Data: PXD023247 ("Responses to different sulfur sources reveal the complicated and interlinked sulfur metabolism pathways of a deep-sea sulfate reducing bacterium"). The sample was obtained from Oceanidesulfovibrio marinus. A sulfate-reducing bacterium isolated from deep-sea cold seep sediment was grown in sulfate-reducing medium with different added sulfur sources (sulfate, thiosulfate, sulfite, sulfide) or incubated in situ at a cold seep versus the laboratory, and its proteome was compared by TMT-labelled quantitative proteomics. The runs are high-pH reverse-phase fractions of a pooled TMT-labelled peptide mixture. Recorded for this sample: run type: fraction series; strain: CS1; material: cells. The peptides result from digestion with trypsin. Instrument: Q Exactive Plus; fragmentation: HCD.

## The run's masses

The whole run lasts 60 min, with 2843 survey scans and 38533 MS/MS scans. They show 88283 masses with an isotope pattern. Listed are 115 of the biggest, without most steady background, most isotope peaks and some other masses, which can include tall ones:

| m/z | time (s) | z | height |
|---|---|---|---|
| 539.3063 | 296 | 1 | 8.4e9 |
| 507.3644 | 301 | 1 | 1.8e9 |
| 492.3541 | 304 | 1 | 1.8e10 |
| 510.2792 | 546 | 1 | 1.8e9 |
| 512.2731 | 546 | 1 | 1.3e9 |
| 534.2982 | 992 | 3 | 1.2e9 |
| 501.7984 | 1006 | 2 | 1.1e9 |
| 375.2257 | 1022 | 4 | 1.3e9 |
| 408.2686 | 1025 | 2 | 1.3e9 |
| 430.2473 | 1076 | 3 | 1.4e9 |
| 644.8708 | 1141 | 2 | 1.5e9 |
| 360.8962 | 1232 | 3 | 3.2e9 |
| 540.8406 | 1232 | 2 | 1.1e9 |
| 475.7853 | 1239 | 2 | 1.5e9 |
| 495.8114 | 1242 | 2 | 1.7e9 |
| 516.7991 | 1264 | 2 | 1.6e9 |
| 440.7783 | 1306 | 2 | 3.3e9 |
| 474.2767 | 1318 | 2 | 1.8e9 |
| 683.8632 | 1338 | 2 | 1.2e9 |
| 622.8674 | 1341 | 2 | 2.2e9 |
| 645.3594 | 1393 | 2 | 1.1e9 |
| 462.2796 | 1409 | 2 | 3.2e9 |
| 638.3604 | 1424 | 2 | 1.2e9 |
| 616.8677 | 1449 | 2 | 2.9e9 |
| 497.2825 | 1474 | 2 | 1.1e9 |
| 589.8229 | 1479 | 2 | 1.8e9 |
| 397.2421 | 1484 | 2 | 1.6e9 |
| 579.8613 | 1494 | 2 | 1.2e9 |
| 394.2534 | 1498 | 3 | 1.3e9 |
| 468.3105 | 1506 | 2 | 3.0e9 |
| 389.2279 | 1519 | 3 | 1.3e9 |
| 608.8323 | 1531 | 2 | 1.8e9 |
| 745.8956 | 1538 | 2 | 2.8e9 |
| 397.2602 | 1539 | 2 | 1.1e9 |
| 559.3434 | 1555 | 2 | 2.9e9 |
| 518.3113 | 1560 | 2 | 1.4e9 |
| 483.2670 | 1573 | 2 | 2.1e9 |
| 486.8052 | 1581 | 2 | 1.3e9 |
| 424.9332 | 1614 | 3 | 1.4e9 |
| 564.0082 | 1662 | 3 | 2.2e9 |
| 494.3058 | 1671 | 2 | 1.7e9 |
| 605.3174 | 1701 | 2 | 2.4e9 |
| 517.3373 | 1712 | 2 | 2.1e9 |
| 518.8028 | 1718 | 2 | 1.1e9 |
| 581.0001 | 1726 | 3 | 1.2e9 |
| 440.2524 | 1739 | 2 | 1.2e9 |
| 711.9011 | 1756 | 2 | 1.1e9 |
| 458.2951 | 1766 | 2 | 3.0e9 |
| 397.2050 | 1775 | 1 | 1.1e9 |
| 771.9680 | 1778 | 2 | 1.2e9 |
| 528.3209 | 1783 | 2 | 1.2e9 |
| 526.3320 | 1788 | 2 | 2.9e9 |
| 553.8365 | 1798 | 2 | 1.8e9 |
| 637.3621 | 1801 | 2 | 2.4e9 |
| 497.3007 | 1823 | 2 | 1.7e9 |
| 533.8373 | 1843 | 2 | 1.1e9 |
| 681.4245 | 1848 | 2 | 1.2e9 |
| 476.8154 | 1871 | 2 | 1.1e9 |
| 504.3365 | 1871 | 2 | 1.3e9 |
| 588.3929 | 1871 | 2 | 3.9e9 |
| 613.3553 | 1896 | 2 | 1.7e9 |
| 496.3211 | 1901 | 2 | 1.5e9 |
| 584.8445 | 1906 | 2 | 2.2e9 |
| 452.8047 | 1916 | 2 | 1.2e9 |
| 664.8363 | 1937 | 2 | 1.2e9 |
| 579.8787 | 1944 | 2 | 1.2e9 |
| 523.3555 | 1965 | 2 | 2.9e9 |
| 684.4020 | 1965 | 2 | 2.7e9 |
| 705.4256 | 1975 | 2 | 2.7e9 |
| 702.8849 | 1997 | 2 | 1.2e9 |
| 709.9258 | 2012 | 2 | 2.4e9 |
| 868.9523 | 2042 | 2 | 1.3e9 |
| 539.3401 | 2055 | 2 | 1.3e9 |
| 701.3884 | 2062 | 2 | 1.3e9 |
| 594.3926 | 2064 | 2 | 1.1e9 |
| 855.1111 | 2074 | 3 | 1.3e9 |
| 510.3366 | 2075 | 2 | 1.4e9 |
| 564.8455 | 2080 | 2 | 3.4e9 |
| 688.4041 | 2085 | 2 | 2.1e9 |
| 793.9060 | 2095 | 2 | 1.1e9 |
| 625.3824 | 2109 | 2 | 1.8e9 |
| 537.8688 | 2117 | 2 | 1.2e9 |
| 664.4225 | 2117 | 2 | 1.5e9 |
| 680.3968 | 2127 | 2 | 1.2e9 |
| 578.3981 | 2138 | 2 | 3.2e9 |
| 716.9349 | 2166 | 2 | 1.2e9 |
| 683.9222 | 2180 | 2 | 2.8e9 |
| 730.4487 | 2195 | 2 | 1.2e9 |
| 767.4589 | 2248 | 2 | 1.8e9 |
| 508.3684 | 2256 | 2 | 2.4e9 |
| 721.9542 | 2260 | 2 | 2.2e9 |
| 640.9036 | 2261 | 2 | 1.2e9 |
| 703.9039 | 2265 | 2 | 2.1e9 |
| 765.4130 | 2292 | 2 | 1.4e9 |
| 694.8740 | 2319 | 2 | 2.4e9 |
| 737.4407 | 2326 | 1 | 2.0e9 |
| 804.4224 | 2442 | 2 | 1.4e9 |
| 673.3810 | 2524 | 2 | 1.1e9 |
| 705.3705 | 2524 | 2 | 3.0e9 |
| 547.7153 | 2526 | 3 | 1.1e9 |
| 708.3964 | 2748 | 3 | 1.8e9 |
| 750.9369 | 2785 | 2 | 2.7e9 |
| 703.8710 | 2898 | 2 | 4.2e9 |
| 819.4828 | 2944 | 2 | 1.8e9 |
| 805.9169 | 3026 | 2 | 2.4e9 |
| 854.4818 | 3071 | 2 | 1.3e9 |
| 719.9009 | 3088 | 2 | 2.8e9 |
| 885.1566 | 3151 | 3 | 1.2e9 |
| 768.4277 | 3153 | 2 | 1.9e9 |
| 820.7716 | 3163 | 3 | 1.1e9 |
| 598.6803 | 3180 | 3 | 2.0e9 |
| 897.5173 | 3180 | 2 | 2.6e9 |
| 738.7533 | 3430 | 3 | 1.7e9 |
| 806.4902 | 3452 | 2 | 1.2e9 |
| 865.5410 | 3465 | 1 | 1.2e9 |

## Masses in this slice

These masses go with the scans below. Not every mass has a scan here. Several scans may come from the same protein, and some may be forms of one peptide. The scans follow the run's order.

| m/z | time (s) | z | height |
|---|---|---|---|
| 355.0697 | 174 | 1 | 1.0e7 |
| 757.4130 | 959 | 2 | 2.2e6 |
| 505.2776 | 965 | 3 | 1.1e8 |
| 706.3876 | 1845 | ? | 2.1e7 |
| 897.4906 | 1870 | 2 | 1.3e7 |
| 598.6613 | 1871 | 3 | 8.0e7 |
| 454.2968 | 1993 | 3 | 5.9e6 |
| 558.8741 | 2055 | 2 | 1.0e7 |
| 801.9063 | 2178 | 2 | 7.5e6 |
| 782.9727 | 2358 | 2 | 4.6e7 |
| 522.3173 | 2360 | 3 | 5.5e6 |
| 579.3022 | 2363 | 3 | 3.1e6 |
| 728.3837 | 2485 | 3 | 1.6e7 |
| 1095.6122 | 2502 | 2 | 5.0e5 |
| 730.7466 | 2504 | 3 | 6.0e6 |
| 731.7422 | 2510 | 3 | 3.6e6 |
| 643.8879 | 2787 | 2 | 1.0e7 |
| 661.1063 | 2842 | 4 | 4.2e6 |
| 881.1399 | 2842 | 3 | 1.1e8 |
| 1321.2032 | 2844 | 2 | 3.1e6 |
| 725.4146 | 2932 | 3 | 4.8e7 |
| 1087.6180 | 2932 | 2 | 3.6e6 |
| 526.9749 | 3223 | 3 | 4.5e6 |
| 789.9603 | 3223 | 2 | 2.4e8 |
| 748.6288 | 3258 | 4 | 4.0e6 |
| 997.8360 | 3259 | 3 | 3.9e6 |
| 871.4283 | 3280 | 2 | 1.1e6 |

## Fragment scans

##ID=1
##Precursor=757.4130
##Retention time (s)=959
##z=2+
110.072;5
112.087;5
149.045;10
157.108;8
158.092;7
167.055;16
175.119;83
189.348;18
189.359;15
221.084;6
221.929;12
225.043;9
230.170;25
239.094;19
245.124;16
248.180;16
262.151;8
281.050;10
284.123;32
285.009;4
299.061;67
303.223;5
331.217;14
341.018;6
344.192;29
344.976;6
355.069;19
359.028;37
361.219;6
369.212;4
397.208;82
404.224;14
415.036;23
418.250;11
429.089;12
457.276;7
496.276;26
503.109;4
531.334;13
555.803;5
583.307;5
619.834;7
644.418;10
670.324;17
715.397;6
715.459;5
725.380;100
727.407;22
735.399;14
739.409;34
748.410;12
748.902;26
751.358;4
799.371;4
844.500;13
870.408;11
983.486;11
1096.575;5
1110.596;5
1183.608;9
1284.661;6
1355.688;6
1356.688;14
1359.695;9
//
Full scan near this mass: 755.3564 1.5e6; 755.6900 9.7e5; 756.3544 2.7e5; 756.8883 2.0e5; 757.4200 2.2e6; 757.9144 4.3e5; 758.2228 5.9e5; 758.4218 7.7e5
Peaks accounted for: y1 +R at 175.12; y3 +QT at 404.22; y5 +HE at 670.32; y6 +E at 799.37; y7 +A at 870.41; y8 +I at 983.49; y9 +I at 1096.58; y10 +S at 1183.61; b1 +[+229.1629]-T at 331.22; b2 +S at 418.25; b3 +I at 531.33; b4 +I at 644.42; b5 +A at 715.46; b6 +E at 844.50; b8 +HE at 1110.60; b8++ at 555.80; b9++ +Q at 619.83; y1-H2O at 157.11; y1-NH3 at 158.09; y10-H2O++ at 583.31; a1 at 303.22; precursor-H2O++ at 748.41; precursor-NH3++ at 748.90; H immonium at 110.07; R-NH3 immonium at 112.09; cleaved tag at 230.17
Putative IDs:
1) [+229.1629]-TSIIAEHEQTR | confident, 99%
Source protein: aminomethyltransferase (gcvT, A0A6P1ZJM9)

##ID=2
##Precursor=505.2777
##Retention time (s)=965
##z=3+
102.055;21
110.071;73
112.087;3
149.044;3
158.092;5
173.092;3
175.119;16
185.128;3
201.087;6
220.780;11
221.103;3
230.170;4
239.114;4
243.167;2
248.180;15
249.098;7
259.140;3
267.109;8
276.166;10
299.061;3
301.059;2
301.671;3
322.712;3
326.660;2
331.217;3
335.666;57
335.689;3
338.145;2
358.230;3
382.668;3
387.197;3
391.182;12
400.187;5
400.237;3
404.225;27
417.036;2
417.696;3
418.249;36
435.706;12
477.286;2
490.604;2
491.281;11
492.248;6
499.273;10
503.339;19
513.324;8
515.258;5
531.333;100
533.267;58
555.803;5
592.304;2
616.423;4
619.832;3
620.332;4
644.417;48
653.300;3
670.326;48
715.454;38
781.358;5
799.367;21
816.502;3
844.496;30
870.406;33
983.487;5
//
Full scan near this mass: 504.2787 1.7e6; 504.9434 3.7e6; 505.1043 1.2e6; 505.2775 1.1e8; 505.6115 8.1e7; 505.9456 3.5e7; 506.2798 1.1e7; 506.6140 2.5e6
Same neutral mass as scan 1, in a different charge state and at about the same time. Recurring here: scan 1's b8++, b9++, y1, y3, y5, y6, y7 and y8.
Peaks accounted for: y1 +R at 175.12; y2 +T at 276.17; y3 +Q at 404.23; y4 +E at 533.27; y5 +H at 670.33; y5++ at 335.67; y6 +E at 799.37; y6++ at 400.19; y7 +A at 870.41; y7++ at 435.71; y8 +I at 983.49; y8++ at 492.25; y10++ +SI at 592.30; b1 +[+229.1629]-T at 331.22; b2 +S at 418.25; b3 +I at 531.33; b4 +I at 644.42; b5 +A at 715.45; b6 +E at 844.50; b7++ +H at 491.28; b8++ +E at 555.80; b9++ +Q at 619.83; y1-NH3 at 158.09; y2-NH3 at 259.14; y3-NH3 at 387.20; y4-H2O at 515.26; y5-NH3 at 653.30; y5-H2O++ at 326.66; y6-H2O at 781.36; y6-H2O++ at 391.18; b2-H2O at 400.24; b3-H2O at 513.32; a3 at 503.34; a4 at 616.42; a6 at 816.50; precursor-H2O+++ at 499.27; int(AE-CO) at 173.09; int(IA) at 185.13; int(AE) at 201.09; int(EH-CO) at 239.11; int(EH-H2O) at 249.10; int(EH) at 267.11; int(AEH) at 338.15; E immonium at 102.06; H immonium at 110.07; R-NH3 immonium at 112.09; cleaved tag at 230.17; b9++ iso1 at 620.33
Putative IDs:
1) [+229.1629]-TSIIAEHEQTR | confident, 99%
Source protein: aminomethyltransferase (gcvT, A0A6P1ZJM9)

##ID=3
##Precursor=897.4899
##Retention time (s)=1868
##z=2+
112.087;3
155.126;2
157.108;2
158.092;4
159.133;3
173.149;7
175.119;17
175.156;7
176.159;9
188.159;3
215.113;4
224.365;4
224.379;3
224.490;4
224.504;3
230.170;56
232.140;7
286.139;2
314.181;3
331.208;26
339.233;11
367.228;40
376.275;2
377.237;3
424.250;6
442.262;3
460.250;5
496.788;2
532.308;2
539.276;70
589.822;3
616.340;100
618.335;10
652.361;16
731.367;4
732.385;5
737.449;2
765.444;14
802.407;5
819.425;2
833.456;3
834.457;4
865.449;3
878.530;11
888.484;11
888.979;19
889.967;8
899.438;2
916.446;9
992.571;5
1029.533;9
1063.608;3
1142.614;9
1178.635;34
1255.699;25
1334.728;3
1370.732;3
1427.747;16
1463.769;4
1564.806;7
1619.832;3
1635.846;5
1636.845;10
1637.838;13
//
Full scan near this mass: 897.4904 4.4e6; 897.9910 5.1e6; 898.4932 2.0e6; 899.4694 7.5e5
Peaks accounted for: y1 +R at 175.12; y2 +G at 232.14; y3 +V at 331.21; y4 +E at 460.25; y6 +GV at 616.34; y7 +D at 731.37; y8 +A at 802.41; y9 +N at 916.45; y10 +L at 1029.53; y11 +L at 1142.61; y12 +I at 1255.70; y13 +D at 1370.73; y14 +G at 1427.75; b1 +[+229.1629]-H at 367.23; b2 +G at 424.25; b3 +D at 539.28; b4 +I at 652.36; b5 +L at 765.44; b6 +L at 878.53; b7 +N at 992.57; b7++ at 496.79; b8 +A at 1063.61; b8++ at 532.31; b9 +D at 1178.64; b9++ at 589.82; b10++ +G at 618.34; b11 +V at 1334.73; b12 +E at 1463.77; b12++ at 732.39; y1-H2O at 157.11; y1-NH3 at 158.09; y2-NH3 at 215.11; y3-NH3 at 314.18; a1 at 339.23; a5 at 737.45; precursor-H2O++ at 888.48; precursor-NH3++ at 888.98; int(GDI) at 286.14; R-NH3 immonium at 112.09; cleaved tag at 230.17
Putative IDs:
1) [+229.1629]-HGDILLNADGVEVGR | confident, 99%
Source protein: aminomethyltransferase (gcvT, A0A6P1ZJM9)

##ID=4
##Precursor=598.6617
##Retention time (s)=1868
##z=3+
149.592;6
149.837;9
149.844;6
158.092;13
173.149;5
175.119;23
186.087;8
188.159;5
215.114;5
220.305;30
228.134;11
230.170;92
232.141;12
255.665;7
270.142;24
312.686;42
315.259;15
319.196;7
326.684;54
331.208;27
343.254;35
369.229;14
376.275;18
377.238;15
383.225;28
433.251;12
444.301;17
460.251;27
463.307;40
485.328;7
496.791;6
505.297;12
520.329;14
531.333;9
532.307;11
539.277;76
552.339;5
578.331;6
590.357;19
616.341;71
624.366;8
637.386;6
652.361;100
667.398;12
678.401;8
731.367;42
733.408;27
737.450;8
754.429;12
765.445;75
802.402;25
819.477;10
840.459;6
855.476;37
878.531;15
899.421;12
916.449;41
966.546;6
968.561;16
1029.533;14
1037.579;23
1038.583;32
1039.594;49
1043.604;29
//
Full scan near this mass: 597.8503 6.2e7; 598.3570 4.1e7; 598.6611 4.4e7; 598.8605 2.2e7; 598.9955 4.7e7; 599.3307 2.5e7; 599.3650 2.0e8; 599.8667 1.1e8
Same neutral mass as scan 3, at another charge and at about the same time. The peaks in common include scan 3's y2, y3, y4, y6, y7, y8, y9 and y10.
Peaks accounted for: y1 +R at 175.12; y2 +G at 232.14; y3 +V at 331.21; y4 +E at 460.25; y6 +GV at 616.34; y7 +D at 731.37; y8 +A at 802.40; y9 +N at 916.45; y10 +L at 1029.53; b3 +[+229.1629]-HGD at 539.28; b3++ at 270.14; b4 +I at 652.36; b4++ at 326.68; b5 +L at 765.45; b5++ at 383.23; b6 +L at 878.53; b7++ +N at 496.79; b8++ +A at 532.31; y1-NH3 at 158.09; y2-NH3 at 215.11; y9-NH3 at 899.42; a4 at 624.37; a5 at 737.45; int(NA) at 186.09; int(LN) at 228.13; cleaved tag at 230.17
Putative IDs:
1) [+229.1629]-HGDILLNADGVEVGR | confident, 99%
Source protein: aminomethyltransferase (gcvT, A0A6P1ZJM9)
Probably co-isolated: [+229.1629]-LTSFGSK[+229.1629] [z=2] - y1 at 376.28; b2 at 444.30; y2 at 463.31; y3 at 520.33; b3 at 531.33; y4 at 667.40; b4 at 678.40; y5 at 754.43; y6 at 855.48

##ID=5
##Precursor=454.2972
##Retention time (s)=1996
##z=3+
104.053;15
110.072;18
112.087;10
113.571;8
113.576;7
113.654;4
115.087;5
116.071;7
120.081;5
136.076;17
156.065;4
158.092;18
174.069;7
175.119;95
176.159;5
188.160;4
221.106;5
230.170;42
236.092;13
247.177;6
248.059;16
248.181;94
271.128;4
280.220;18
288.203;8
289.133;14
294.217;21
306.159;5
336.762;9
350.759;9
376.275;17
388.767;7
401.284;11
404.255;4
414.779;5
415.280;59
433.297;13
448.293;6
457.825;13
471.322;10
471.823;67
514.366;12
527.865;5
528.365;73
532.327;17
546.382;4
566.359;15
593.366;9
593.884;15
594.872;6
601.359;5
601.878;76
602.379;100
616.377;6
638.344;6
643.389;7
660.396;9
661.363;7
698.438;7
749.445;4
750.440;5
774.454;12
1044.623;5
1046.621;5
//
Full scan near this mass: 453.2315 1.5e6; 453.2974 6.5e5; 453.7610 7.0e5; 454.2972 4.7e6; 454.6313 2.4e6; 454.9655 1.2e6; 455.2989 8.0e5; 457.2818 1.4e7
Peaks accounted for: y1 +R at 175.12; y2 +M at 306.16; y4 +II at 532.33; y5 +E at 661.36; y6 +I at 774.45; b1++ +[+229.1629]-K[+229.1629] at 294.22; b2++ +I at 350.76; b3++ +E at 415.28; b4++ +I at 471.82; b5++ +I at 528.37; b6++ +M at 593.88; y1-NH3 at 158.09; y2-NH3 at 289.13; precursor-H2O+++ at 448.29; M immonium at 104.05; R-NH3 immonium at 112.09; cleaved tag at 230.17
Putative IDs:
1) [+229.1629]-K[+229.1629]IEIIMR | confident, 99%
Source protein: P-II family nitrogen regulator (E8L03_20575, A0ABX6NN74)

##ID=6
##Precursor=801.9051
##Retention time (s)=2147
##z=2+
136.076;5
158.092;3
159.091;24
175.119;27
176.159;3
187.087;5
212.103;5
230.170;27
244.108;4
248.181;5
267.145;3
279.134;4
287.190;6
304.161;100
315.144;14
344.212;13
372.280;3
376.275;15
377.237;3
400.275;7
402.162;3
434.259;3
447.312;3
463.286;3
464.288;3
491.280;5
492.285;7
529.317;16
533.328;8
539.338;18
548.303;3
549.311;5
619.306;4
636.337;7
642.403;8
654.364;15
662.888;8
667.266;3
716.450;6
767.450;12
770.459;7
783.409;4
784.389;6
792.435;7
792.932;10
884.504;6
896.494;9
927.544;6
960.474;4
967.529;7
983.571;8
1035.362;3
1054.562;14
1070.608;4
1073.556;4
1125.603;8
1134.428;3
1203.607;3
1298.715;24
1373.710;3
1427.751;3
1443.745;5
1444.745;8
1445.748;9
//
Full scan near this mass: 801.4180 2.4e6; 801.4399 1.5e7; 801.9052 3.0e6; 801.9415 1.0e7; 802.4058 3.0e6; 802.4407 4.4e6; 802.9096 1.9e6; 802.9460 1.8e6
Peaks accounted for: no assignments
Putative IDs: none found

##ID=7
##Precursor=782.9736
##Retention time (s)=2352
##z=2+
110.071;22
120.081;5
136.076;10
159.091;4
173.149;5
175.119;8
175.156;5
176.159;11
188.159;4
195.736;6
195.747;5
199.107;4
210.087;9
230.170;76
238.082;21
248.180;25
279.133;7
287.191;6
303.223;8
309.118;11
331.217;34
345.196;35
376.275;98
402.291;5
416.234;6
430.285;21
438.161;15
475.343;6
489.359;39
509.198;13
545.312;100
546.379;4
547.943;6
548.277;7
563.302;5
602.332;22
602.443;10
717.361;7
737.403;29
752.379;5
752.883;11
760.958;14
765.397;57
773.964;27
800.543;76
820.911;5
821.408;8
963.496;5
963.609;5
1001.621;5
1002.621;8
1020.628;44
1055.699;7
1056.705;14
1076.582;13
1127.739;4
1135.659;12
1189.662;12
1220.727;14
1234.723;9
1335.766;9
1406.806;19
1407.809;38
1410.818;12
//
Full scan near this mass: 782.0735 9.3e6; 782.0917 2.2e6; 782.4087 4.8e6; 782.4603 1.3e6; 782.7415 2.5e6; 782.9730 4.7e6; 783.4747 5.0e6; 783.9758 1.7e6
Peaks accounted for: y1 +K[+229.1629] at 376.28; y2 +I at 489.36; y3 +I at 602.44; y5 +PT at 800.54; y6 +Y at 963.61; y7 +G at 1020.63; y8 +D at 1135.66; y9 +V at 1234.72; b1 +[+229.1629]-T at 331.22; b2 +V at 430.29; b3 +D at 545.31; b4 +G at 602.33; b5 +Y at 765.40; b7 +PT at 963.50; b8 +I at 1076.58; b9 +I at 1189.66; y7-H2O at 1002.62; a1 at 303.22; a2 at 402.29; a5 at 737.40; precursor-H2O++ at 773.96; int(PT) at 199.11; Y immonium at 136.08; cleaved tag at 230.17
Putative IDs:
1) [+229.1629]-TVDGYPTIIK[+229.1629] | confident, 99%
Source protein: Type IV pilus secretin PilQ (pilQ, A0A6P1ZIH4)

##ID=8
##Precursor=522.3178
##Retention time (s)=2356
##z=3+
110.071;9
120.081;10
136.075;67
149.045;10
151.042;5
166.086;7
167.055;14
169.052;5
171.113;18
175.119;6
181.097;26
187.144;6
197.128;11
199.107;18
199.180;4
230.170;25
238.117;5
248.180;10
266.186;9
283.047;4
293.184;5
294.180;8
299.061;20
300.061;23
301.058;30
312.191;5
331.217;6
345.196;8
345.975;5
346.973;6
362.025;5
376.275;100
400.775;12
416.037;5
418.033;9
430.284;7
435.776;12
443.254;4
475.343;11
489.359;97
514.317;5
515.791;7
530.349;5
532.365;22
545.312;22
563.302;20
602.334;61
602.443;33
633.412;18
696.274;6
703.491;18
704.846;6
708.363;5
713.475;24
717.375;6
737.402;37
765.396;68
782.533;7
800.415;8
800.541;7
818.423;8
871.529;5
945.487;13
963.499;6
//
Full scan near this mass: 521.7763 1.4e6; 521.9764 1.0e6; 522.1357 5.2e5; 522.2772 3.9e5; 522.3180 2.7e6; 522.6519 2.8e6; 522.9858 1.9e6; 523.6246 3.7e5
The same neutral mass as scan 7, in a different charge state and at about the same time. The peaks in common include scan 7's b3, b4, b5, b7, y1, y2, y3 and y5.
Peaks accounted for: y1 +K[+229.1629] at 376.28; y2 +I at 489.36; y3 +I at 602.44; y4 +T at 703.49; y5 +P at 800.54; y5++ at 400.78; b1 +[+229.1629]-T at 331.22; b2 +V at 430.28; b3 +D at 545.31; b4 +G at 602.33; b5 +Y at 765.40; b7 +PT at 963.50; y5-H2O at 782.53; b7-H2O at 945.49; a5 at 737.40; int(PT-CO) at 171.11; int(PT-H2O) at 181.10; int(PT) at 199.11; int(PTI-H2O) at 294.18; int(PTI) at 312.19; Y immonium at 136.08; cleaved tag at 230.17
Putative IDs:
1) [+229.1629]-TVDGYPTIIK[+229.1629] | confident, 99%
Source protein: Type IV pilus secretin PilQ (pilQ, A0A6P1ZIH4)

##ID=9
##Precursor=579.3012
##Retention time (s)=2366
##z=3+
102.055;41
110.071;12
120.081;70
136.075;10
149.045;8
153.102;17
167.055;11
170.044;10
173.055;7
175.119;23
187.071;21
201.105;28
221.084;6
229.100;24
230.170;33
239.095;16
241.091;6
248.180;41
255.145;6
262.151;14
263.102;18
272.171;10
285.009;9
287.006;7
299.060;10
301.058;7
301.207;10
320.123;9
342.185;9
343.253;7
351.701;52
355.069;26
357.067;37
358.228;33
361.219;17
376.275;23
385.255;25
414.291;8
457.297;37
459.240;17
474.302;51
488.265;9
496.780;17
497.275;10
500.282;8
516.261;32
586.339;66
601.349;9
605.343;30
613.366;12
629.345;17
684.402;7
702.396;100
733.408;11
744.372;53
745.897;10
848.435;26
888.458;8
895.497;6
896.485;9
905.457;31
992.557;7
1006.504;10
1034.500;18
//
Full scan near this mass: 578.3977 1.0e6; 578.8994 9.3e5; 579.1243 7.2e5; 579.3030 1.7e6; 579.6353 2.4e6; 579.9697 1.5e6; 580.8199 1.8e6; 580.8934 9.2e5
Peaks accounted for: y1 +R at 175.12; y2 +S at 262.15; y3 +V at 361.22; y4 +L at 474.30; y5 +M at 605.34; y6 +P at 702.40; y6++ at 351.70; y8 +GE at 888.46; b1 +[+229.1629]-Q at 358.23; b2 +V at 457.30; b3 +E at 586.34; b4 +F at 733.41; b5 +D at 848.44; b6 +G at 905.46; b7 +E at 1034.50; a7 at 1006.50; int(DG) at 173.06; int(GE) at 187.07; int(PM-CO) at 201.11; int(PM) at 229.10; int(FD) at 263.10; int(FDG) at 320.12; int(PML) at 342.19; E immonium at 102.06; F immonium at 120.08; cleaved tag at 230.17
Putative IDs:
1) [+229.1629]-QVEFDGEPMLVSR | confident, 99%
Source protein: aminomethyltransferase (gcvT, A0A6P1ZJM9)

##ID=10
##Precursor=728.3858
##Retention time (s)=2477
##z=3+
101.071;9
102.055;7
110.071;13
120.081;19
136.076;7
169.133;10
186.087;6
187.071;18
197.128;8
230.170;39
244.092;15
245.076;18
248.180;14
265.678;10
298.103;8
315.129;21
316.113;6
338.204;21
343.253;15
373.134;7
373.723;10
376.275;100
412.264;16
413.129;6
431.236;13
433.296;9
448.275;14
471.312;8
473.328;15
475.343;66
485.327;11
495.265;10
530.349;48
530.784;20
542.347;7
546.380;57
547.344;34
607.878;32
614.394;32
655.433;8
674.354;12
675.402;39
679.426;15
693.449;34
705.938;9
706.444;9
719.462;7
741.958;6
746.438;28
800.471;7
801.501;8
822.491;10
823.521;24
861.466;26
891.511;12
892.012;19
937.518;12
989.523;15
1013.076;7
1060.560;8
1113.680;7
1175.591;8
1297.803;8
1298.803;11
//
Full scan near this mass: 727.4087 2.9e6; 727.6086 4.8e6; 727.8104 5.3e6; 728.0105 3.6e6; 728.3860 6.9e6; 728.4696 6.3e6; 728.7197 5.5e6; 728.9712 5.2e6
Peaks accounted for: y1 +K[+229.1629] at 376.28; y2 +V at 475.34; y3 +A at 546.38; y4 +F at 693.45; y5 +E at 822.49; y6 +D at 937.52; b2 +[+229.1629]-AF at 448.28; b3 +V at 547.34; b4 +Q at 675.40; b5 +A at 746.44; b6 +D at 861.47; b7 +Q at 989.52; b8 +A at 1060.56; b9 +D at 1175.59; int(AD) at 187.07; int(DQ) at 244.09; int(DE) at 245.08; int(ADE-H2O) at 298.10; int(QAD) at 315.13; int(ADE) at 316.11; int(ADAD) at 373.13; Q immonium at 101.07; E immonium at 102.06; F immonium at 120.08; cleaved tag at 230.17
Putative IDs:
1) [+229.1629]-AFVQADQADADEFAVK[+229.1629] | confident, 99%
Source protein: aminomethyltransferase (gcvT, A0A6P1ZJM9)

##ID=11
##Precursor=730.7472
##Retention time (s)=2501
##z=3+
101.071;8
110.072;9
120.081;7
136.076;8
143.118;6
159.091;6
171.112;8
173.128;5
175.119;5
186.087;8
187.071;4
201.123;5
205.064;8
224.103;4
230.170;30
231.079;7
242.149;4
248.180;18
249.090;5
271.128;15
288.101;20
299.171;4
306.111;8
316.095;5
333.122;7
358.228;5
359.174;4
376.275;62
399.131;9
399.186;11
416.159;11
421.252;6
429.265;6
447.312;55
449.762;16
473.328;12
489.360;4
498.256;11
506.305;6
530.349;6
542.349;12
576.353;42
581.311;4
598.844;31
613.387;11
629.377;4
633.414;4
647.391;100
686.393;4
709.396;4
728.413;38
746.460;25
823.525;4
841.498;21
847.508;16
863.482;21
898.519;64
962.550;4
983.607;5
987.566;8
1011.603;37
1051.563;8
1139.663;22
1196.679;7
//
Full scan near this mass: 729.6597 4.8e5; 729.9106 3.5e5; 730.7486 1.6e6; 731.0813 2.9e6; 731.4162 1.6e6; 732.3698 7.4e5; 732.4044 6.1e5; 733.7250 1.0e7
Peaks accounted for: y1 +K[+229.1629] at 376.28; y2 +A at 447.31; y3 +E at 576.35; y4 +A at 647.39; y5 +V at 746.46; y6 +T at 847.51; y8 +GM[+15.9949] at 1051.56; b1 +[+229.1629]-Q at 358.23; b2 +A at 429.27; b3 +L at 542.35; b4 +A at 613.39; b5 +D at 728.41; b6 +L at 841.50; b7 +G at 898.52; b8 +I at 1011.60; b9 +Q at 1139.66; b10 +G at 1196.68; y4-H2O at 629.38; y8-CH4SO at 987.57; y9-H2O++ at 581.31; a8 at 983.61; int(LG-CO) at 143.12; int(LG) at 171.11; int(TV-CO) at 173.13; int(QG) at 186.09; int(AD) at 187.07; int(TV) at 201.12; int(GM[+15.9949]) at 205.06; int(M[+15.9949]T-H2O) at 231.08; int(IQ) at 242.15; int(M[+15.9949]T) at 249.09; int(GM[+15.9949]T-H2O) at 288.10; int(GIQ) at 299.17; int(GM[+15.9949]T) at 306.11; int(QGM[+15.9949]) at 333.12; Q immonium at 101.07; cleaved tag at 230.17
Putative IDs:
1) [+229.1629]-QALADLGIQGM[+15.9949]TVAEAK[+229.1629] | confident, 99%
Source protein: P-II family nitrogen regulator (E8L03_20575, A0ABX6NN74)

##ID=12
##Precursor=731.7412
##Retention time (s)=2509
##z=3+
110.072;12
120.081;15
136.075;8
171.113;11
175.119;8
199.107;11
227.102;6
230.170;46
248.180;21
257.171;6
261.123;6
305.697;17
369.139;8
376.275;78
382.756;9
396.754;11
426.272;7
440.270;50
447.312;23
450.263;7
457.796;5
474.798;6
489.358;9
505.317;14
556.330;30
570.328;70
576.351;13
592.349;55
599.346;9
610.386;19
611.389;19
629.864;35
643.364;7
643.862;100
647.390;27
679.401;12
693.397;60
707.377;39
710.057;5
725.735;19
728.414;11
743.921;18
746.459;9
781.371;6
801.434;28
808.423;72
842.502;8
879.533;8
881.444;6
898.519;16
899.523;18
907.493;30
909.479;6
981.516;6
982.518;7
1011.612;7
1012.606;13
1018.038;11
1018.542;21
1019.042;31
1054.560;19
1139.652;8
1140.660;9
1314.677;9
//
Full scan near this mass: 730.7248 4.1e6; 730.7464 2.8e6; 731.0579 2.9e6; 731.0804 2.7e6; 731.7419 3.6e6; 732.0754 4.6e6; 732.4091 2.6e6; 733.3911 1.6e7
Peaks accounted for: y1 +K[+229.1629] at 376.28; y2 +A at 447.31; y3 +E at 576.35; y4 +A at 647.39; y5 +V at 746.46; b5 at 728.41; b7 +LG at 898.52; b8 +I at 1011.61; cleaved tag at 230.17; b7 iso1 at 899.52; b8 iso1 at 1012.61
Putative IDs:
1) [+229.1629]-QALADLGIQ[+0.9840]GM[+15.9949]TVAEAK[+229.1629] via the M+2 peak | leaning, 75%
2) [+229.1629]-QALADLGIQGM[+15.9949]TVAEAK[+229.1629] via the M+3 peak | doubtful, 5%
The extra dalton could be deamidation or an isotope peak.
Source protein: P-II family nitrogen regulator (E8L03_20575, A0ABX6NN74), if the peptide is right

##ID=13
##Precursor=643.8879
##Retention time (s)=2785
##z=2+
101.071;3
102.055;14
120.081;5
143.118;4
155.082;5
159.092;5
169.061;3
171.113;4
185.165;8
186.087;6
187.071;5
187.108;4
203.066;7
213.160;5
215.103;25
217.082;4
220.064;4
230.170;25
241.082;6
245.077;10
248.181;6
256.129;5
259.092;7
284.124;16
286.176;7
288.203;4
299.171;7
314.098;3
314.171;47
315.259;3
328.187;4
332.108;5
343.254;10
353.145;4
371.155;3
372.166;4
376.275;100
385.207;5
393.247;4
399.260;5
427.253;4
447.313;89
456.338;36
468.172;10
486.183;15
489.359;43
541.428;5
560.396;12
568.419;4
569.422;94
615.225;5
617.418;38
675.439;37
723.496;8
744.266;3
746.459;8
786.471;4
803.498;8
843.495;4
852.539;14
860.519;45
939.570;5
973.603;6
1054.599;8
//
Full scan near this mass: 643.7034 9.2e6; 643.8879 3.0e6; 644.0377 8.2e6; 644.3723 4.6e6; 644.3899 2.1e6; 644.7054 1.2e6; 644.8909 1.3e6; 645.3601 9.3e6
Peaks accounted for: y1 +K[+229.1629] at 376.28; y2 +L at 489.36; y3 +W at 675.44; y4 +Q at 803.50; y5 +G at 860.52; y6 +I at 973.60; b2 +VD at 215.10; b3 +V at 314.17; b4 +I at 427.25; y4-NH3 at 786.47; y5-NH3 at 843.50; a2 at 187.11; a3 at 286.18; a4 at 399.26; int(IGQ) at 299.17; int(DVI) at 328.19; int(GQW) at 372.17; int(DVIG) at 385.21; Q immonium at 101.07; W immonium at 159.09; cleaved tag at 230.17
Putative IDs:
1) VDVIGQWLK[+229.1629] | confident, 99%
Source protein: aminomethyltransferase (gcvT, A0A6P1ZJM9)

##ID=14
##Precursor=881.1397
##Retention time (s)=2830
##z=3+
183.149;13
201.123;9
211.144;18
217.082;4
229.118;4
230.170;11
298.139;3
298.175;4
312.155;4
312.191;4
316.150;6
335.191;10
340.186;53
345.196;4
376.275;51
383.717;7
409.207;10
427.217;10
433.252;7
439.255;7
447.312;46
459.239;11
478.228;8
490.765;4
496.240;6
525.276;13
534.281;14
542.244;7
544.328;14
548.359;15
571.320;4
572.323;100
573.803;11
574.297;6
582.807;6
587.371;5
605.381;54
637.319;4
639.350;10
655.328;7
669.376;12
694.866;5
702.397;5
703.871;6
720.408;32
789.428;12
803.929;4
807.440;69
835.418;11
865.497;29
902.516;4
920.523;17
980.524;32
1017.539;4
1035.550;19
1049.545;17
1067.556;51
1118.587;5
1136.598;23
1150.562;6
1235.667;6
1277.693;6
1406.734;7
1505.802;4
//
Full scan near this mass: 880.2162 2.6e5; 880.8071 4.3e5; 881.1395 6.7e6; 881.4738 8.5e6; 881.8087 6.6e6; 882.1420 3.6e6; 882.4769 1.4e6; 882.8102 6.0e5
Peaks accounted for: y1 +K[+229.1629] at 376.28; y2 +A at 447.31; y3 +T at 548.36; y4 +G at 605.38; y5 +D at 720.41; y6 +S at 807.44; y7 +I at 920.52; y8 +D at 1035.55; y9 +T at 1136.60; y10 +V at 1235.67; b1 +[+229.1629]-D at 345.20; b2 +N at 459.24; b3 +L at 572.32; b4 +P at 669.38; b6 +PV at 865.50; b7 +D at 980.52; b8 +S at 1067.56; b10 +PL at 1277.69; b11 +E at 1406.73; b12 +V at 1505.80; y4-H2O at 587.37; y5-H2O at 702.40; y6-H2O at 789.43; y7-H2O at 902.52; y8-H2O at 1017.54; y9-H2O at 1118.59; b8-H2O at 1049.55; a3 at 544.33; int(LP-CO) at 183.15; int(VT) at 201.12; int(LP) at 211.14; int(TD) at 217.08; int(EV) at 229.12; int(VTD-H2O) at 298.14; int(SPL) at 298.18; int(PVD) at 312.16; int(VTD) at 316.15; int(PLE) at 340.19; int(PPVD) at 409.21; int(SPLE) at 427.22; int(PLEV) at 439.26; int(PPVDS) at 496.24; int(PLEVTD) at 655.33; cleaved tag at 230.17
Putative IDs:
1) [+229.1629]-DNLPPVDSPLEVTDISDGTAK[+229.1629] | confident, 99%
Source protein: aminomethyltransferase (gcvT, A0A6P1ZJM9)

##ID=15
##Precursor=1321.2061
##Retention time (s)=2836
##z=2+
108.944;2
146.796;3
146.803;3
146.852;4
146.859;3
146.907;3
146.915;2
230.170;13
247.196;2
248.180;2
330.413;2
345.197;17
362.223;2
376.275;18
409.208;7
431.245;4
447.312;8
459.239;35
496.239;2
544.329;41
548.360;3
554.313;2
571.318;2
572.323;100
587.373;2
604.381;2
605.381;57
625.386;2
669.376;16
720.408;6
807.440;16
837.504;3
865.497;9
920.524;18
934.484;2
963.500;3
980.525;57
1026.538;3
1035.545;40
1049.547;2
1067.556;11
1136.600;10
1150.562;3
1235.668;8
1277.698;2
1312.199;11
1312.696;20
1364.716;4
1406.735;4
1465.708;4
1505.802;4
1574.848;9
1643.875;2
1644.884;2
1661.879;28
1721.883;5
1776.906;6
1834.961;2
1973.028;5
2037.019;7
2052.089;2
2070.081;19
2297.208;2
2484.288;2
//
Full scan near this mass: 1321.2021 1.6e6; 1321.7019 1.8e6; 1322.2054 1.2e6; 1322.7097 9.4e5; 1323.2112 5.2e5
The same neutral mass as scan 14, at another charge and at about the same time. The peaks in common include scan 14's y3, y4, y5, y6, y7, y8, y9 and y10.
Peaks accounted for: y1 +K[+229.1629] at 376.28; y2 +A at 447.31; y3 +T at 548.36; y4 +G at 605.38; y5 +D at 720.41; y6 +S at 807.44; y7 +I at 920.52; y8 +D at 1035.55; y9 +T at 1136.60; y10 +V at 1235.67; y11 +E at 1364.72; y13 +PL at 1574.85; y14 +S at 1661.88; y15 +D at 1776.91; y17 +PV at 1973.03; y18 +P at 2070.08; y20 +NL at 2297.21; b1 +[+229.1629]-D at 345.20; b2 +N at 459.24; b3 +L at 572.32; b4 +P at 669.38; b6 +PV at 865.50; b7 +D at 980.53; b8 +S at 1067.56; b10 +PL at 1277.70; b11 +E at 1406.74; b12 +V at 1505.80; b14 +TD at 1721.88; b15 +I at 1834.96; b17 +SD at 2037.02; y4-H2O at 587.37; y14-H2O at 1643.88; y18-H2O++ at 1026.54; b3-H2O at 554.31; b7-NH3 at 963.50; b8-H2O at 1049.55; a2 at 431.25; a3 at 544.33; a6 at 837.50; precursor-H2O++ at 1312.20; precursor-NH3++ at 1312.70; int(PPVD) at 409.21; int(PPVDS) at 496.24; cleaved tag at 230.17; y14-H2O iso1 at 1644.88
Putative IDs:
1) [+229.1629]-DNLPPVDSPLEVTDISDGTAK[+229.1629] | confident, 99%
Source protein: aminomethyltransferase (gcvT, A0A6P1ZJM9)

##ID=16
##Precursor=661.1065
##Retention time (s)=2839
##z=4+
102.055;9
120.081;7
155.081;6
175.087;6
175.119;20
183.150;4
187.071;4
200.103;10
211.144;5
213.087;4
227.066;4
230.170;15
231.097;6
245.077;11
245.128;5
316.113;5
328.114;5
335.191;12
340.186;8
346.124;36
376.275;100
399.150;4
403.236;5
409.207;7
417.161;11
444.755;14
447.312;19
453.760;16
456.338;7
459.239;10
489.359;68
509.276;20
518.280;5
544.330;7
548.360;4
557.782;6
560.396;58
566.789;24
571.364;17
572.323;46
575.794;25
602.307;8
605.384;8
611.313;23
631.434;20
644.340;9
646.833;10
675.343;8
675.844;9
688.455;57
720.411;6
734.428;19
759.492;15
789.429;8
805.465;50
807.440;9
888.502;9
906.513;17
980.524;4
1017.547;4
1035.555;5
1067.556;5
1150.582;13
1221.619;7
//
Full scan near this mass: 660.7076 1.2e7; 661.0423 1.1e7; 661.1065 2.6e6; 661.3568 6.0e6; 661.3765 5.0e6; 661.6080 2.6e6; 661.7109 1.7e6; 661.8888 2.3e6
Same neutral mass as scan 14, at another charge and at about the same time. The peaks in common include scan 14's b8, y1, y2, y3, y4, y5, y6 and y8.
Peaks accounted for: y1 +K[+229.1629] at 376.28; y2 +A at 447.31; y3 +T at 548.36; y4 +G at 605.38; y5 +D at 720.41; y6 +S at 807.44; y8 +DI at 1035.56; y8++ at 518.28; b2 +[+229.1629]-DN at 459.24; b3 +L at 572.32; b7 at 980.52; b8 +S at 1067.56; y6-H2O at 789.43; y8-H2O at 1017.55; y8-H2O++ at 509.28; a3 at 544.33; int(PLE) at 340.19; int(PPVD) at 409.21; E immonium at 102.06; cleaved tag at 230.17
Putative IDs:
1) [+229.1629]-DNLPPVDSPLEVTDISDGTAK[+229.1629] | confident, 99%
Source protein: aminomethyltransferase (gcvT, A0A6P1ZJM9)

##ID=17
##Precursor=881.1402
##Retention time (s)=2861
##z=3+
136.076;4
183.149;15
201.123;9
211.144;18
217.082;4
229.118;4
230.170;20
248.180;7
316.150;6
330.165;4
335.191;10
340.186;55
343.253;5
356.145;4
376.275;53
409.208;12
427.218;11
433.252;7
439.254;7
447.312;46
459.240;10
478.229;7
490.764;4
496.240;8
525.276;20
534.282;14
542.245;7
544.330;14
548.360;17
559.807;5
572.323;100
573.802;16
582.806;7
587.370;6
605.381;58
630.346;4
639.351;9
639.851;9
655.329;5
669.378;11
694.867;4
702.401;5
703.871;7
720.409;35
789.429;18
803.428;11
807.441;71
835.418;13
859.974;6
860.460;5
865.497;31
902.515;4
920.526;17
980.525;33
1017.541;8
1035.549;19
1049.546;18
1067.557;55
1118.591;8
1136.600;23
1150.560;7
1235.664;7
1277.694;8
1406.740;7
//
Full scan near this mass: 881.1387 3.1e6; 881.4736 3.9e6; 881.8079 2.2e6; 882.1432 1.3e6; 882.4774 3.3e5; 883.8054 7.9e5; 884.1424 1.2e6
Same neutral mass as scan 15, at another charge and at about the same time. Shared peaks include scan 15's y3, y4, y5, y6, y7, y8, y9 and y10.
Peaks accounted for: y1 +K[+229.1629] at 376.28; y2 +A at 447.31; y3 +T at 548.36; y4 +G at 605.38; y5 +D at 720.41; y6 +S at 807.44; y7 +I at 920.53; y8 +D at 1035.55; y9 +T at 1136.60; y10 +V at 1235.66; b2 +[+229.1629]-DN at 459.24; b3 +L at 572.32; b4 +P at 669.38; b6 +PV at 865.50; b7 +D at 980.53; b8 +S at 1067.56; b10 +PL at 1277.69; b11 +E at 1406.74; y4-H2O at 587.37; y5-H2O at 702.40; y6-H2O at 789.43; y7-H2O at 902.52; y8-H2O at 1017.54; y9-H2O at 1118.59; b8-H2O at 1049.55; a3 at 544.33; int(LP-CO) at 183.15; int(VT) at 201.12; int(LP) at 211.14; int(TD) at 217.08; int(EV) at 229.12; int(VTD) at 316.15; int(EVT) at 330.17; int(PLE) at 340.19; int(PPVD) at 409.21; int(SPLE) at 427.22; int(PLEV) at 439.25; int(PPVDS) at 496.24; int(PLEVTD) at 655.33; cleaved tag at 230.17
Putative IDs:
1) [+229.1629]-DNLPPVDSPLEVTDISDGTAK[+229.1629] | confident, 99%
Source protein: aminomethyltransferase (gcvT, A0A6P1ZJM9)

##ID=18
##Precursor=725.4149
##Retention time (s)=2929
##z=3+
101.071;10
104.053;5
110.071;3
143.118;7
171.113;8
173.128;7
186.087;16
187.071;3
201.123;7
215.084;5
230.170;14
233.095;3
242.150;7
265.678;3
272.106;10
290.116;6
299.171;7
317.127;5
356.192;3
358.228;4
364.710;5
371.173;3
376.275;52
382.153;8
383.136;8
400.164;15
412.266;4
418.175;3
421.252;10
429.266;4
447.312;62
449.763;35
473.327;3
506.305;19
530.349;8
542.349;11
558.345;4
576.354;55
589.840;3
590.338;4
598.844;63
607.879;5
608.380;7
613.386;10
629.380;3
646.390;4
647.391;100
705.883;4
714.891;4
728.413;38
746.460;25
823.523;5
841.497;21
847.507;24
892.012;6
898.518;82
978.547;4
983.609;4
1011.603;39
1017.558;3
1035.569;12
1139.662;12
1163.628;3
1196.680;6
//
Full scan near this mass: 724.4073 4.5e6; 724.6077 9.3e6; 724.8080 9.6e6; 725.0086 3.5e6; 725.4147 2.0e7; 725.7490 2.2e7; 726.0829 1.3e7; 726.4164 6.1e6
Compared with scan 11, the neutral mass is about 16.00 Da lighter. Recurring here: scan 11's b9, b10, y1, y2, y3, y4, y5 and y6. Moved by the same mass: scan 11's y8 to 1035.57.
Peaks accounted for: y1 +K[+229.1629] at 376.28; y2 +A at 447.31; y3 +E at 576.35; y4 +A at 647.39; y5 +V at 746.46; y6 +T at 847.51; y7 +M at 978.55; y8 +G at 1035.57; y9 +Q at 1163.63; b1 +[+229.1629]-Q at 358.23; b2 +A at 429.27; b3 +L at 542.35; b4 +A at 613.39; b5 +D at 728.41; b6 +L at 841.50; b7 +G at 898.52; b8 +I at 1011.60; b9 +Q at 1139.66; b10 +G at 1196.68; y3-H2O at 558.35; y4-H2O at 629.38; y8-H2O at 1017.56; a8 at 983.61; int(LG-CO) at 143.12; int(LG) at 171.11; int(TV-CO) at 173.13; int(QG) at 186.09; int(AD) at 187.07; int(TV) at 201.12; int(MT-H2O) at 215.08; int(MT) at 233.10; int(IQ) at 242.15; int(GMT-H2O) at 272.11; int(GMT) at 290.12; int(GIQ) at 299.17; int(QGM) at 317.13; int(GIQG) at 356.19; int(QGMT) at 418.18; Q immonium at 101.07; M immonium at 104.05; cleaved tag at 230.17
Putative IDs:
1) [+229.1629]-QALADLGIQGMTVAEAK[+229.1629] | confident, 99%
Source protein: P-II family nitrogen regulator (E8L03_20575, A0ABX6NN74)

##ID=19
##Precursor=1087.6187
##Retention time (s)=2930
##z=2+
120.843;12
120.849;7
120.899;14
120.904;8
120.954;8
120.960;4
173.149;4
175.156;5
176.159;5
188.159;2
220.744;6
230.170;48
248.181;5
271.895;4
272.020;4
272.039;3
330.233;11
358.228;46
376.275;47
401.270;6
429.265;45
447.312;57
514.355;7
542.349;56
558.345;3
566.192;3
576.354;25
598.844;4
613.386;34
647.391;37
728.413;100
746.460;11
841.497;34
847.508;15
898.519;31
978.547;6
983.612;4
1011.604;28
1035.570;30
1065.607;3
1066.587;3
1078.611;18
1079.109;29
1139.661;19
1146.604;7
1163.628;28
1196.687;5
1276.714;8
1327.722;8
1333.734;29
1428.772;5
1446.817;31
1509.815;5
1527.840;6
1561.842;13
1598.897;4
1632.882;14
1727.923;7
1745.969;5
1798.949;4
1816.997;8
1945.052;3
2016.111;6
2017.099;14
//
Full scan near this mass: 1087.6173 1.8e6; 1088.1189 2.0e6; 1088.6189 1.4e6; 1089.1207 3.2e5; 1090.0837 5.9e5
Same neutral mass as scan 18, at another charge and at about the same time. Shared peaks include scan 18's y2, y3, y4, y5, y6, y7, y8 and y9.
Peaks accounted for: y1 +K[+229.1629] at 376.28; y2 +A at 447.31; y3 +E at 576.35; y4 +A at 647.39; y5 +V at 746.46; y6 +T at 847.51; y7 +M at 978.55; y8 +G at 1035.57; y9 +Q at 1163.63; y10 +I at 1276.71; y11 +G at 1333.73; y12 +L at 1446.82; y13 +D at 1561.84; y14 +A at 1632.88; y15 +L at 1745.97; y16 +A at 1817.00; b1 +[+229.1629]-Q at 358.23; b2 +A at 429.27; b3 +L at 542.35; b4 +A at 613.39; b5 +D at 728.41; b6 +L at 841.50; b7 +G at 898.52; b8 +I at 1011.60; b9 +Q at 1139.66; b10 +G at 1196.69; b11 +M at 1327.72; b12 +T at 1428.77; b13 +V at 1527.84; b15 +AE at 1727.92; b16 +A at 1798.95; y3-H2O at 558.35; y9-NH3 at 1146.60; b13-H2O at 1509.82; a1 at 330.23; a2 at 401.27; a3 at 514.36; a8 at 983.61; precursor-H2O++ at 1078.61; precursor-NH3++ at 1079.11; cleaved tag at 230.17
Putative IDs:
1) [+229.1629]-QALADLGIQGMTVAEAK[+229.1629] | confident, 99%
Source protein: P-II family nitrogen regulator (E8L03_20575, A0ABX6NN74)

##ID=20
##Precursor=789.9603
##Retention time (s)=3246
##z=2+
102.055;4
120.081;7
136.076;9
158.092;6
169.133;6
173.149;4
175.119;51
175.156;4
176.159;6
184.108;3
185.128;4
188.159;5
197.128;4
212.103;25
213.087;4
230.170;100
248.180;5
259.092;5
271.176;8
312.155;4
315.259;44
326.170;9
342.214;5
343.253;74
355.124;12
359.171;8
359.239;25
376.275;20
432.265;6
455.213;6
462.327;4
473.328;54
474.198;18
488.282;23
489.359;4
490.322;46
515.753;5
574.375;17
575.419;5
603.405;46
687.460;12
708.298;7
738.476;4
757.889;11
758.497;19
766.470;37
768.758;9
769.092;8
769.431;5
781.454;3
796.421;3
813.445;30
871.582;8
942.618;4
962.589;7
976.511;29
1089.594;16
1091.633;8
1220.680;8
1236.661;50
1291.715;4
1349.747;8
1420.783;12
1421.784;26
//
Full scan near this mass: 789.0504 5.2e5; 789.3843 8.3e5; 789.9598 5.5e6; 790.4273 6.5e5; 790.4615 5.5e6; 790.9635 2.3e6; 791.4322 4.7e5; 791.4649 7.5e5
Peaks accounted for: y1 +R at 175.12; y3 +AI at 359.24; y4 +E at 488.28; y7 +PVE at 813.45; y8 +Y at 976.51; y9 +I at 1089.59; y10 +F at 1236.66; b1 +[+229.1629]-I at 343.25; b2 +F at 490.32; b3 +I at 603.41; b4 +Y at 766.47; b6 +PV at 962.59; b7 +E at 1091.63; b8 +E at 1220.68; b9 +A at 1291.72; y1-NH3 at 158.09; y2-NH3 at 271.18; y3-NH3 at 342.21; y7-NH3 at 796.42; a1 at 315.26; a2 at 462.33; a4 at 738.48; int(PV-CO) at 169.13; int(AI) at 185.13; int(PV) at 197.13; int(EE) at 259.09; int(PVE) at 326.17; int(PVEE) at 455.21; E immonium at 102.06; F immonium at 120.08; Y immonium at 136.08; cleaved tag at 230.17
Putative IDs:
1) [+229.1629]-IFIYPVEEAIR | confident, 99%
Source protein: P-II family nitrogen regulator (E8L03_20575, A0ABX6NN74)

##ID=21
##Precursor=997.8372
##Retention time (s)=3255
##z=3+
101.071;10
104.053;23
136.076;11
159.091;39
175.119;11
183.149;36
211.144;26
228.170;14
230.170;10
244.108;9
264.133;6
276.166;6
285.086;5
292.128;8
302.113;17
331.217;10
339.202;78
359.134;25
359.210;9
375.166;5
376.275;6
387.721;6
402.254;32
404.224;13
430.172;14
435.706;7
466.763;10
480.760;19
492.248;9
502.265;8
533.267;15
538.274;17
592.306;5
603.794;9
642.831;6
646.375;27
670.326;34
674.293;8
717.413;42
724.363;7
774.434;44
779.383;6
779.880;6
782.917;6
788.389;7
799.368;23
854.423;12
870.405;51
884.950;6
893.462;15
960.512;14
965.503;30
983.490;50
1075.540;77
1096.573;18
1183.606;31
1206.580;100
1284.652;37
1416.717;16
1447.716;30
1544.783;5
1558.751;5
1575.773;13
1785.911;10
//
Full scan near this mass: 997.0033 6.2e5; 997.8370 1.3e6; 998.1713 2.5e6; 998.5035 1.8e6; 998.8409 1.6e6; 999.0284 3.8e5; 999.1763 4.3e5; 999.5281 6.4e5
Compared with scan 1, the neutral mass is about 1477.68 Da heavier. The peaks in common include scan 1's y1, y3, y5, y6, y7, y8, y9 and y10.
Peaks accounted for: y1 +R at 175.12; y2 +T at 276.17; y3 +Q at 404.22; y4 +E at 533.27; y5 +H at 670.33; y6 +E at 799.37; y7 +A at 870.41; y7++ at 435.71; y8 +I at 983.49; y8++ at 492.25; y9 +I at 1096.57; y10 +S at 1183.61; y10++ at 592.31; y11 +T at 1284.65; y11++ at 642.83; y12 +Y at 1447.72; y12++ at 724.36; y13 +Q at 1575.77; y13++ at 788.39; y15 +PI at 1785.91; y15++ at 893.46; b1 +[+229.1629]-T at 331.22; b2 +A at 402.25; b4 +PF at 646.38; b5 +A at 717.41; b6 +G at 774.43; b7 +W at 960.51; b8 +D at 1075.54; b9 +M at 1206.58; b11 +PI at 1416.72; b12 +Q at 1544.78; y13-NH3 at 1558.75; y13-H2O++ at 779.38; y13-NH3++ at 779.88; y15-NH3++ at 884.95; int(PI-CO) at 183.15; int(PI) at 211.14; int(GW) at 244.11; int(QY-CO) at 264.13; int(QY) at 292.13; int(WD) at 302.11; int(PIQ) at 339.20; int(GWD) at 359.13; int(AGWD) at 430.17; int(PIQY) at 502.27; int(PFAGWD) at 674.29; Q immonium at 101.07; M immonium at 104.05; Y immonium at 136.08; W immonium at 159.09; cleaved tag at 230.17
Putative IDs:
1) [+229.1629]-TAPFAGWDMPIQYTSIIAEHEQTR | confident, 99%
Source protein: aminomethyltransferase (gcvT, A0A6P1ZJM9)

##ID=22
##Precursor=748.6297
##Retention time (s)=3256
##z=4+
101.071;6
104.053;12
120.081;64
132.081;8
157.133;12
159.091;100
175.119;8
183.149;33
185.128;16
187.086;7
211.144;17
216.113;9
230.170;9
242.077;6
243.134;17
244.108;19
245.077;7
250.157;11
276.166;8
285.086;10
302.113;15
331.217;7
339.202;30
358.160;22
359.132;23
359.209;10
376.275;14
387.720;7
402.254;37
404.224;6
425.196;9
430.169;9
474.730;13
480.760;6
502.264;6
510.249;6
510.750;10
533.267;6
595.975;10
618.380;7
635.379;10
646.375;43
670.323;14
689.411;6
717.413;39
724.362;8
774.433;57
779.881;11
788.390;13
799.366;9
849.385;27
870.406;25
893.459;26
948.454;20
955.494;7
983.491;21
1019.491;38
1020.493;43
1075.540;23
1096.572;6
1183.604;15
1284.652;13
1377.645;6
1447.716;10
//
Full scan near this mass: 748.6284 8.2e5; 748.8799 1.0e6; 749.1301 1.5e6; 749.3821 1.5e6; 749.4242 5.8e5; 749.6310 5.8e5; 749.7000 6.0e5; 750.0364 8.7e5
The same neutral mass as scan 21, in a different charge state and at about the same time. Recurring here: that scan's y8, y9, y10, y11, y12, y12++, y13++ and y15++.
Peaks accounted for: y1 +R at 175.12; y2 +T at 276.17; y3 +Q at 404.22; y4 +E at 533.27; y5 +H at 670.32; y6 +E at 799.37; y7 +A at 870.41; y8 +I at 983.49; y9 +I at 1096.57; y10 +S at 1183.60; y11 +T at 1284.65; y12 +Y at 1447.72; y12++ at 724.36; y13++ +Q at 788.39; y15++ +PI at 893.46; y15+++ at 595.98; b1 +[+229.1629]-T at 331.22; b2 +A at 402.25; b4 +PF at 646.38; b5 +A at 717.41; b6 +G at 774.43; b8 +WD at 1075.54; y13-NH3++ at 779.88; a4 at 618.38; int(IA-CO) at 157.13; int(PI-CO) at 183.15; int(IA) at 185.13; int(PI) at 211.14; int(GW-CO) at 216.11; int(GW) at 244.11; int(WD) at 302.11; int(PIQ) at 339.20; int(GWD) at 359.13; int(AGWD) at 430.17; int(PIQY) at 502.26; Q immonium at 101.07; M immonium at 104.05; F immonium at 120.08; W immonium at 159.09; cleaved tag at 230.17
Putative IDs:
1) [+229.1629]-TAPFAGWDMPIQYTSIIAEHEQTR | confident, 99%
Source protein: aminomethyltransferase (gcvT, A0A6P1ZJM9)

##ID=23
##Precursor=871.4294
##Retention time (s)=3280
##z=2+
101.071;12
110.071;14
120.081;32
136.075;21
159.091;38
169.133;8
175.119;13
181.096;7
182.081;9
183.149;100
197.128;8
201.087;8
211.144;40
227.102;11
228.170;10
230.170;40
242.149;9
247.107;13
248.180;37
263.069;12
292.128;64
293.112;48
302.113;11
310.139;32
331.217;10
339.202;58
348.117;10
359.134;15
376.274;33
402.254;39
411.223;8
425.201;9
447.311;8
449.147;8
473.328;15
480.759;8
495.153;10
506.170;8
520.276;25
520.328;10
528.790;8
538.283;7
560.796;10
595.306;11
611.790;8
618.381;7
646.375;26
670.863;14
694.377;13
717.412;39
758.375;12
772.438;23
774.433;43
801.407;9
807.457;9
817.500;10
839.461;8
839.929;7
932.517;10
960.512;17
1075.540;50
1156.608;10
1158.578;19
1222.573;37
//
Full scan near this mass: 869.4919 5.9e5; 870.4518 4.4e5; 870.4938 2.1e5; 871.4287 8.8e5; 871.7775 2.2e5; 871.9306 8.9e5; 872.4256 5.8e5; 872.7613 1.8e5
Against scan 22, this peptide measures about 1249.65 Da lighter. Recurring here: that scan's b1, b2, b4, b5, b6 and b8.
Peaks accounted for: y1 +Y at 182.08; y2 +Q at 310.14; y4 +PI at 520.28; b1 +[+229.1629]-T at 331.22; b2 +A at 402.25; b4 +PF at 646.38; b5 +A at 717.41; b6 +G at 774.43; b7 +W at 960.51; b8 +D at 1075.54; b9 +M[+15.9949] at 1222.57; y2-H2O at 292.13; y2-NH3 at 293.11; b9-CH4SO at 1158.58; a4 at 618.38; a7 at 932.52; int(PIQ) at 339.20; int(GWD) at 359.13; int(WDM[+15.9949]) at 449.15; int(GWDM[+15.9949]) at 506.17; Q immonium at 101.07; F immonium at 120.08; Y immonium at 136.08; W immonium at 159.09; cleaved tag at 230.17
Putative IDs:
1) [+229.1629]-TAPFAGWDM[+15.9949]PIQY | confident, 99%
Source protein: aminomethyltransferase (gcvT, A0A6P1ZJM9)

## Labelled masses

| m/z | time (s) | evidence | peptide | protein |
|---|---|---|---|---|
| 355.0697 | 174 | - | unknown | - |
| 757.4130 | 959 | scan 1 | [+229.1629]-TSIIAEHEQTR | gcvT |
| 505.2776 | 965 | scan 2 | [+229.1629]-TSIIAEHEQTR | gcvT |
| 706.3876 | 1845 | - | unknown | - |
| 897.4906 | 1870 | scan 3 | [+229.1629]-HGDILLNADGVEVGR | gcvT |
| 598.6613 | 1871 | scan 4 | [+229.1629]-HGDILLNADGVEVGR | gcvT |
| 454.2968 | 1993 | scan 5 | [+229.1629]-K[+229.1629]IEIIMR | P-II family nitrogen regulator (A0ABX6NN74) |
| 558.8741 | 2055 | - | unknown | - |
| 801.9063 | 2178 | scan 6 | unknown | - |
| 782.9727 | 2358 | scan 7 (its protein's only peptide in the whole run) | [+229.1629]-TVDGYPTIIK[+229.1629] | pilQ (rests on one peptide) |
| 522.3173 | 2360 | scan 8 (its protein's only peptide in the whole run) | [+229.1629]-TVDGYPTIIK[+229.1629] | pilQ (rests on one peptide) |
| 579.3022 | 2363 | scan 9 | [+229.1629]-QVEFDGEPMLVSR | gcvT |
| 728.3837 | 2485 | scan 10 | [+229.1629]-AFVQADQADADEFAVK[+229.1629] | gcvT |
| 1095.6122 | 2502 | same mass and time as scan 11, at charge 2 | [+229.1629]-QALADLGIQGM[+15.9949]TVAEAK[+229.1629] | P-II family nitrogen regulator (A0ABX6NN74) |
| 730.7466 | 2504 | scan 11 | [+229.1629]-QALADLGIQGM[+15.9949]TVAEAK[+229.1629] | P-II family nitrogen regulator (A0ABX6NN74) |
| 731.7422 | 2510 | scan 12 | [+229.1629]-QALADLGIQ[+0.9840]GM[+15.9949]TVAEAK[+229.1629] via the M+2 peak (uncertain) | P-II family nitrogen regulator (A0ABX6NN74), if the peptide is right |
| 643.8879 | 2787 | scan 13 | VDVIGQWLK[+229.1629] | gcvT |
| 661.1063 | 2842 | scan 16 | [+229.1629]-DNLPPVDSPLEVTDISDGTAK[+229.1629] | gcvT |
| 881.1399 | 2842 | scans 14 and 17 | [+229.1629]-DNLPPVDSPLEVTDISDGTAK[+229.1629] | gcvT |
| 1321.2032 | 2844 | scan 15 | [+229.1629]-DNLPPVDSPLEVTDISDGTAK[+229.1629] | gcvT |
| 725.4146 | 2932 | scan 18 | [+229.1629]-QALADLGIQGMTVAEAK[+229.1629] | P-II family nitrogen regulator (A0ABX6NN74) |
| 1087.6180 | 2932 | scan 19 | [+229.1629]-QALADLGIQGMTVAEAK[+229.1629] | P-II family nitrogen regulator (A0ABX6NN74) |
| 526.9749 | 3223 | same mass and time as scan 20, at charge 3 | [+229.1629]-IFIYPVEEAIR | P-II family nitrogen regulator (A0ABX6NN74) |
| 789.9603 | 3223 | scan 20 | [+229.1629]-IFIYPVEEAIR | P-II family nitrogen regulator (A0ABX6NN74) |
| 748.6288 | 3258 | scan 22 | [+229.1629]-TAPFAGWDMPIQYTSIIAEHEQTR | gcvT |
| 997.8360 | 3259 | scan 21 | [+229.1629]-TAPFAGWDMPIQYTSIIAEHEQTR | gcvT |
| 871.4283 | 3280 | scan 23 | [+229.1629]-TAPFAGWDM[+15.9949]PIQY | gcvT |

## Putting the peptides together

- Scans 1, 2, 3, 4, 9, 10, 13, 14, 15, 16, 17, 21, 22 and 23: 8 peptides of aminomethyltransferase (gcvT, A0A6P1ZJM9). These scans cover residues 20-43, 119-148, 178-190, 292-306 and 323-338 of its 364 residues.
- Scans 5, 11, 18, 19 and 20: 3 peptides of P-II family nitrogen regulator (E8L03_20575, A0ABX6NN74). These scans cover residues 3-9, 18-34 and 91-101 of its 112 residues. Scan 12 may belong here too.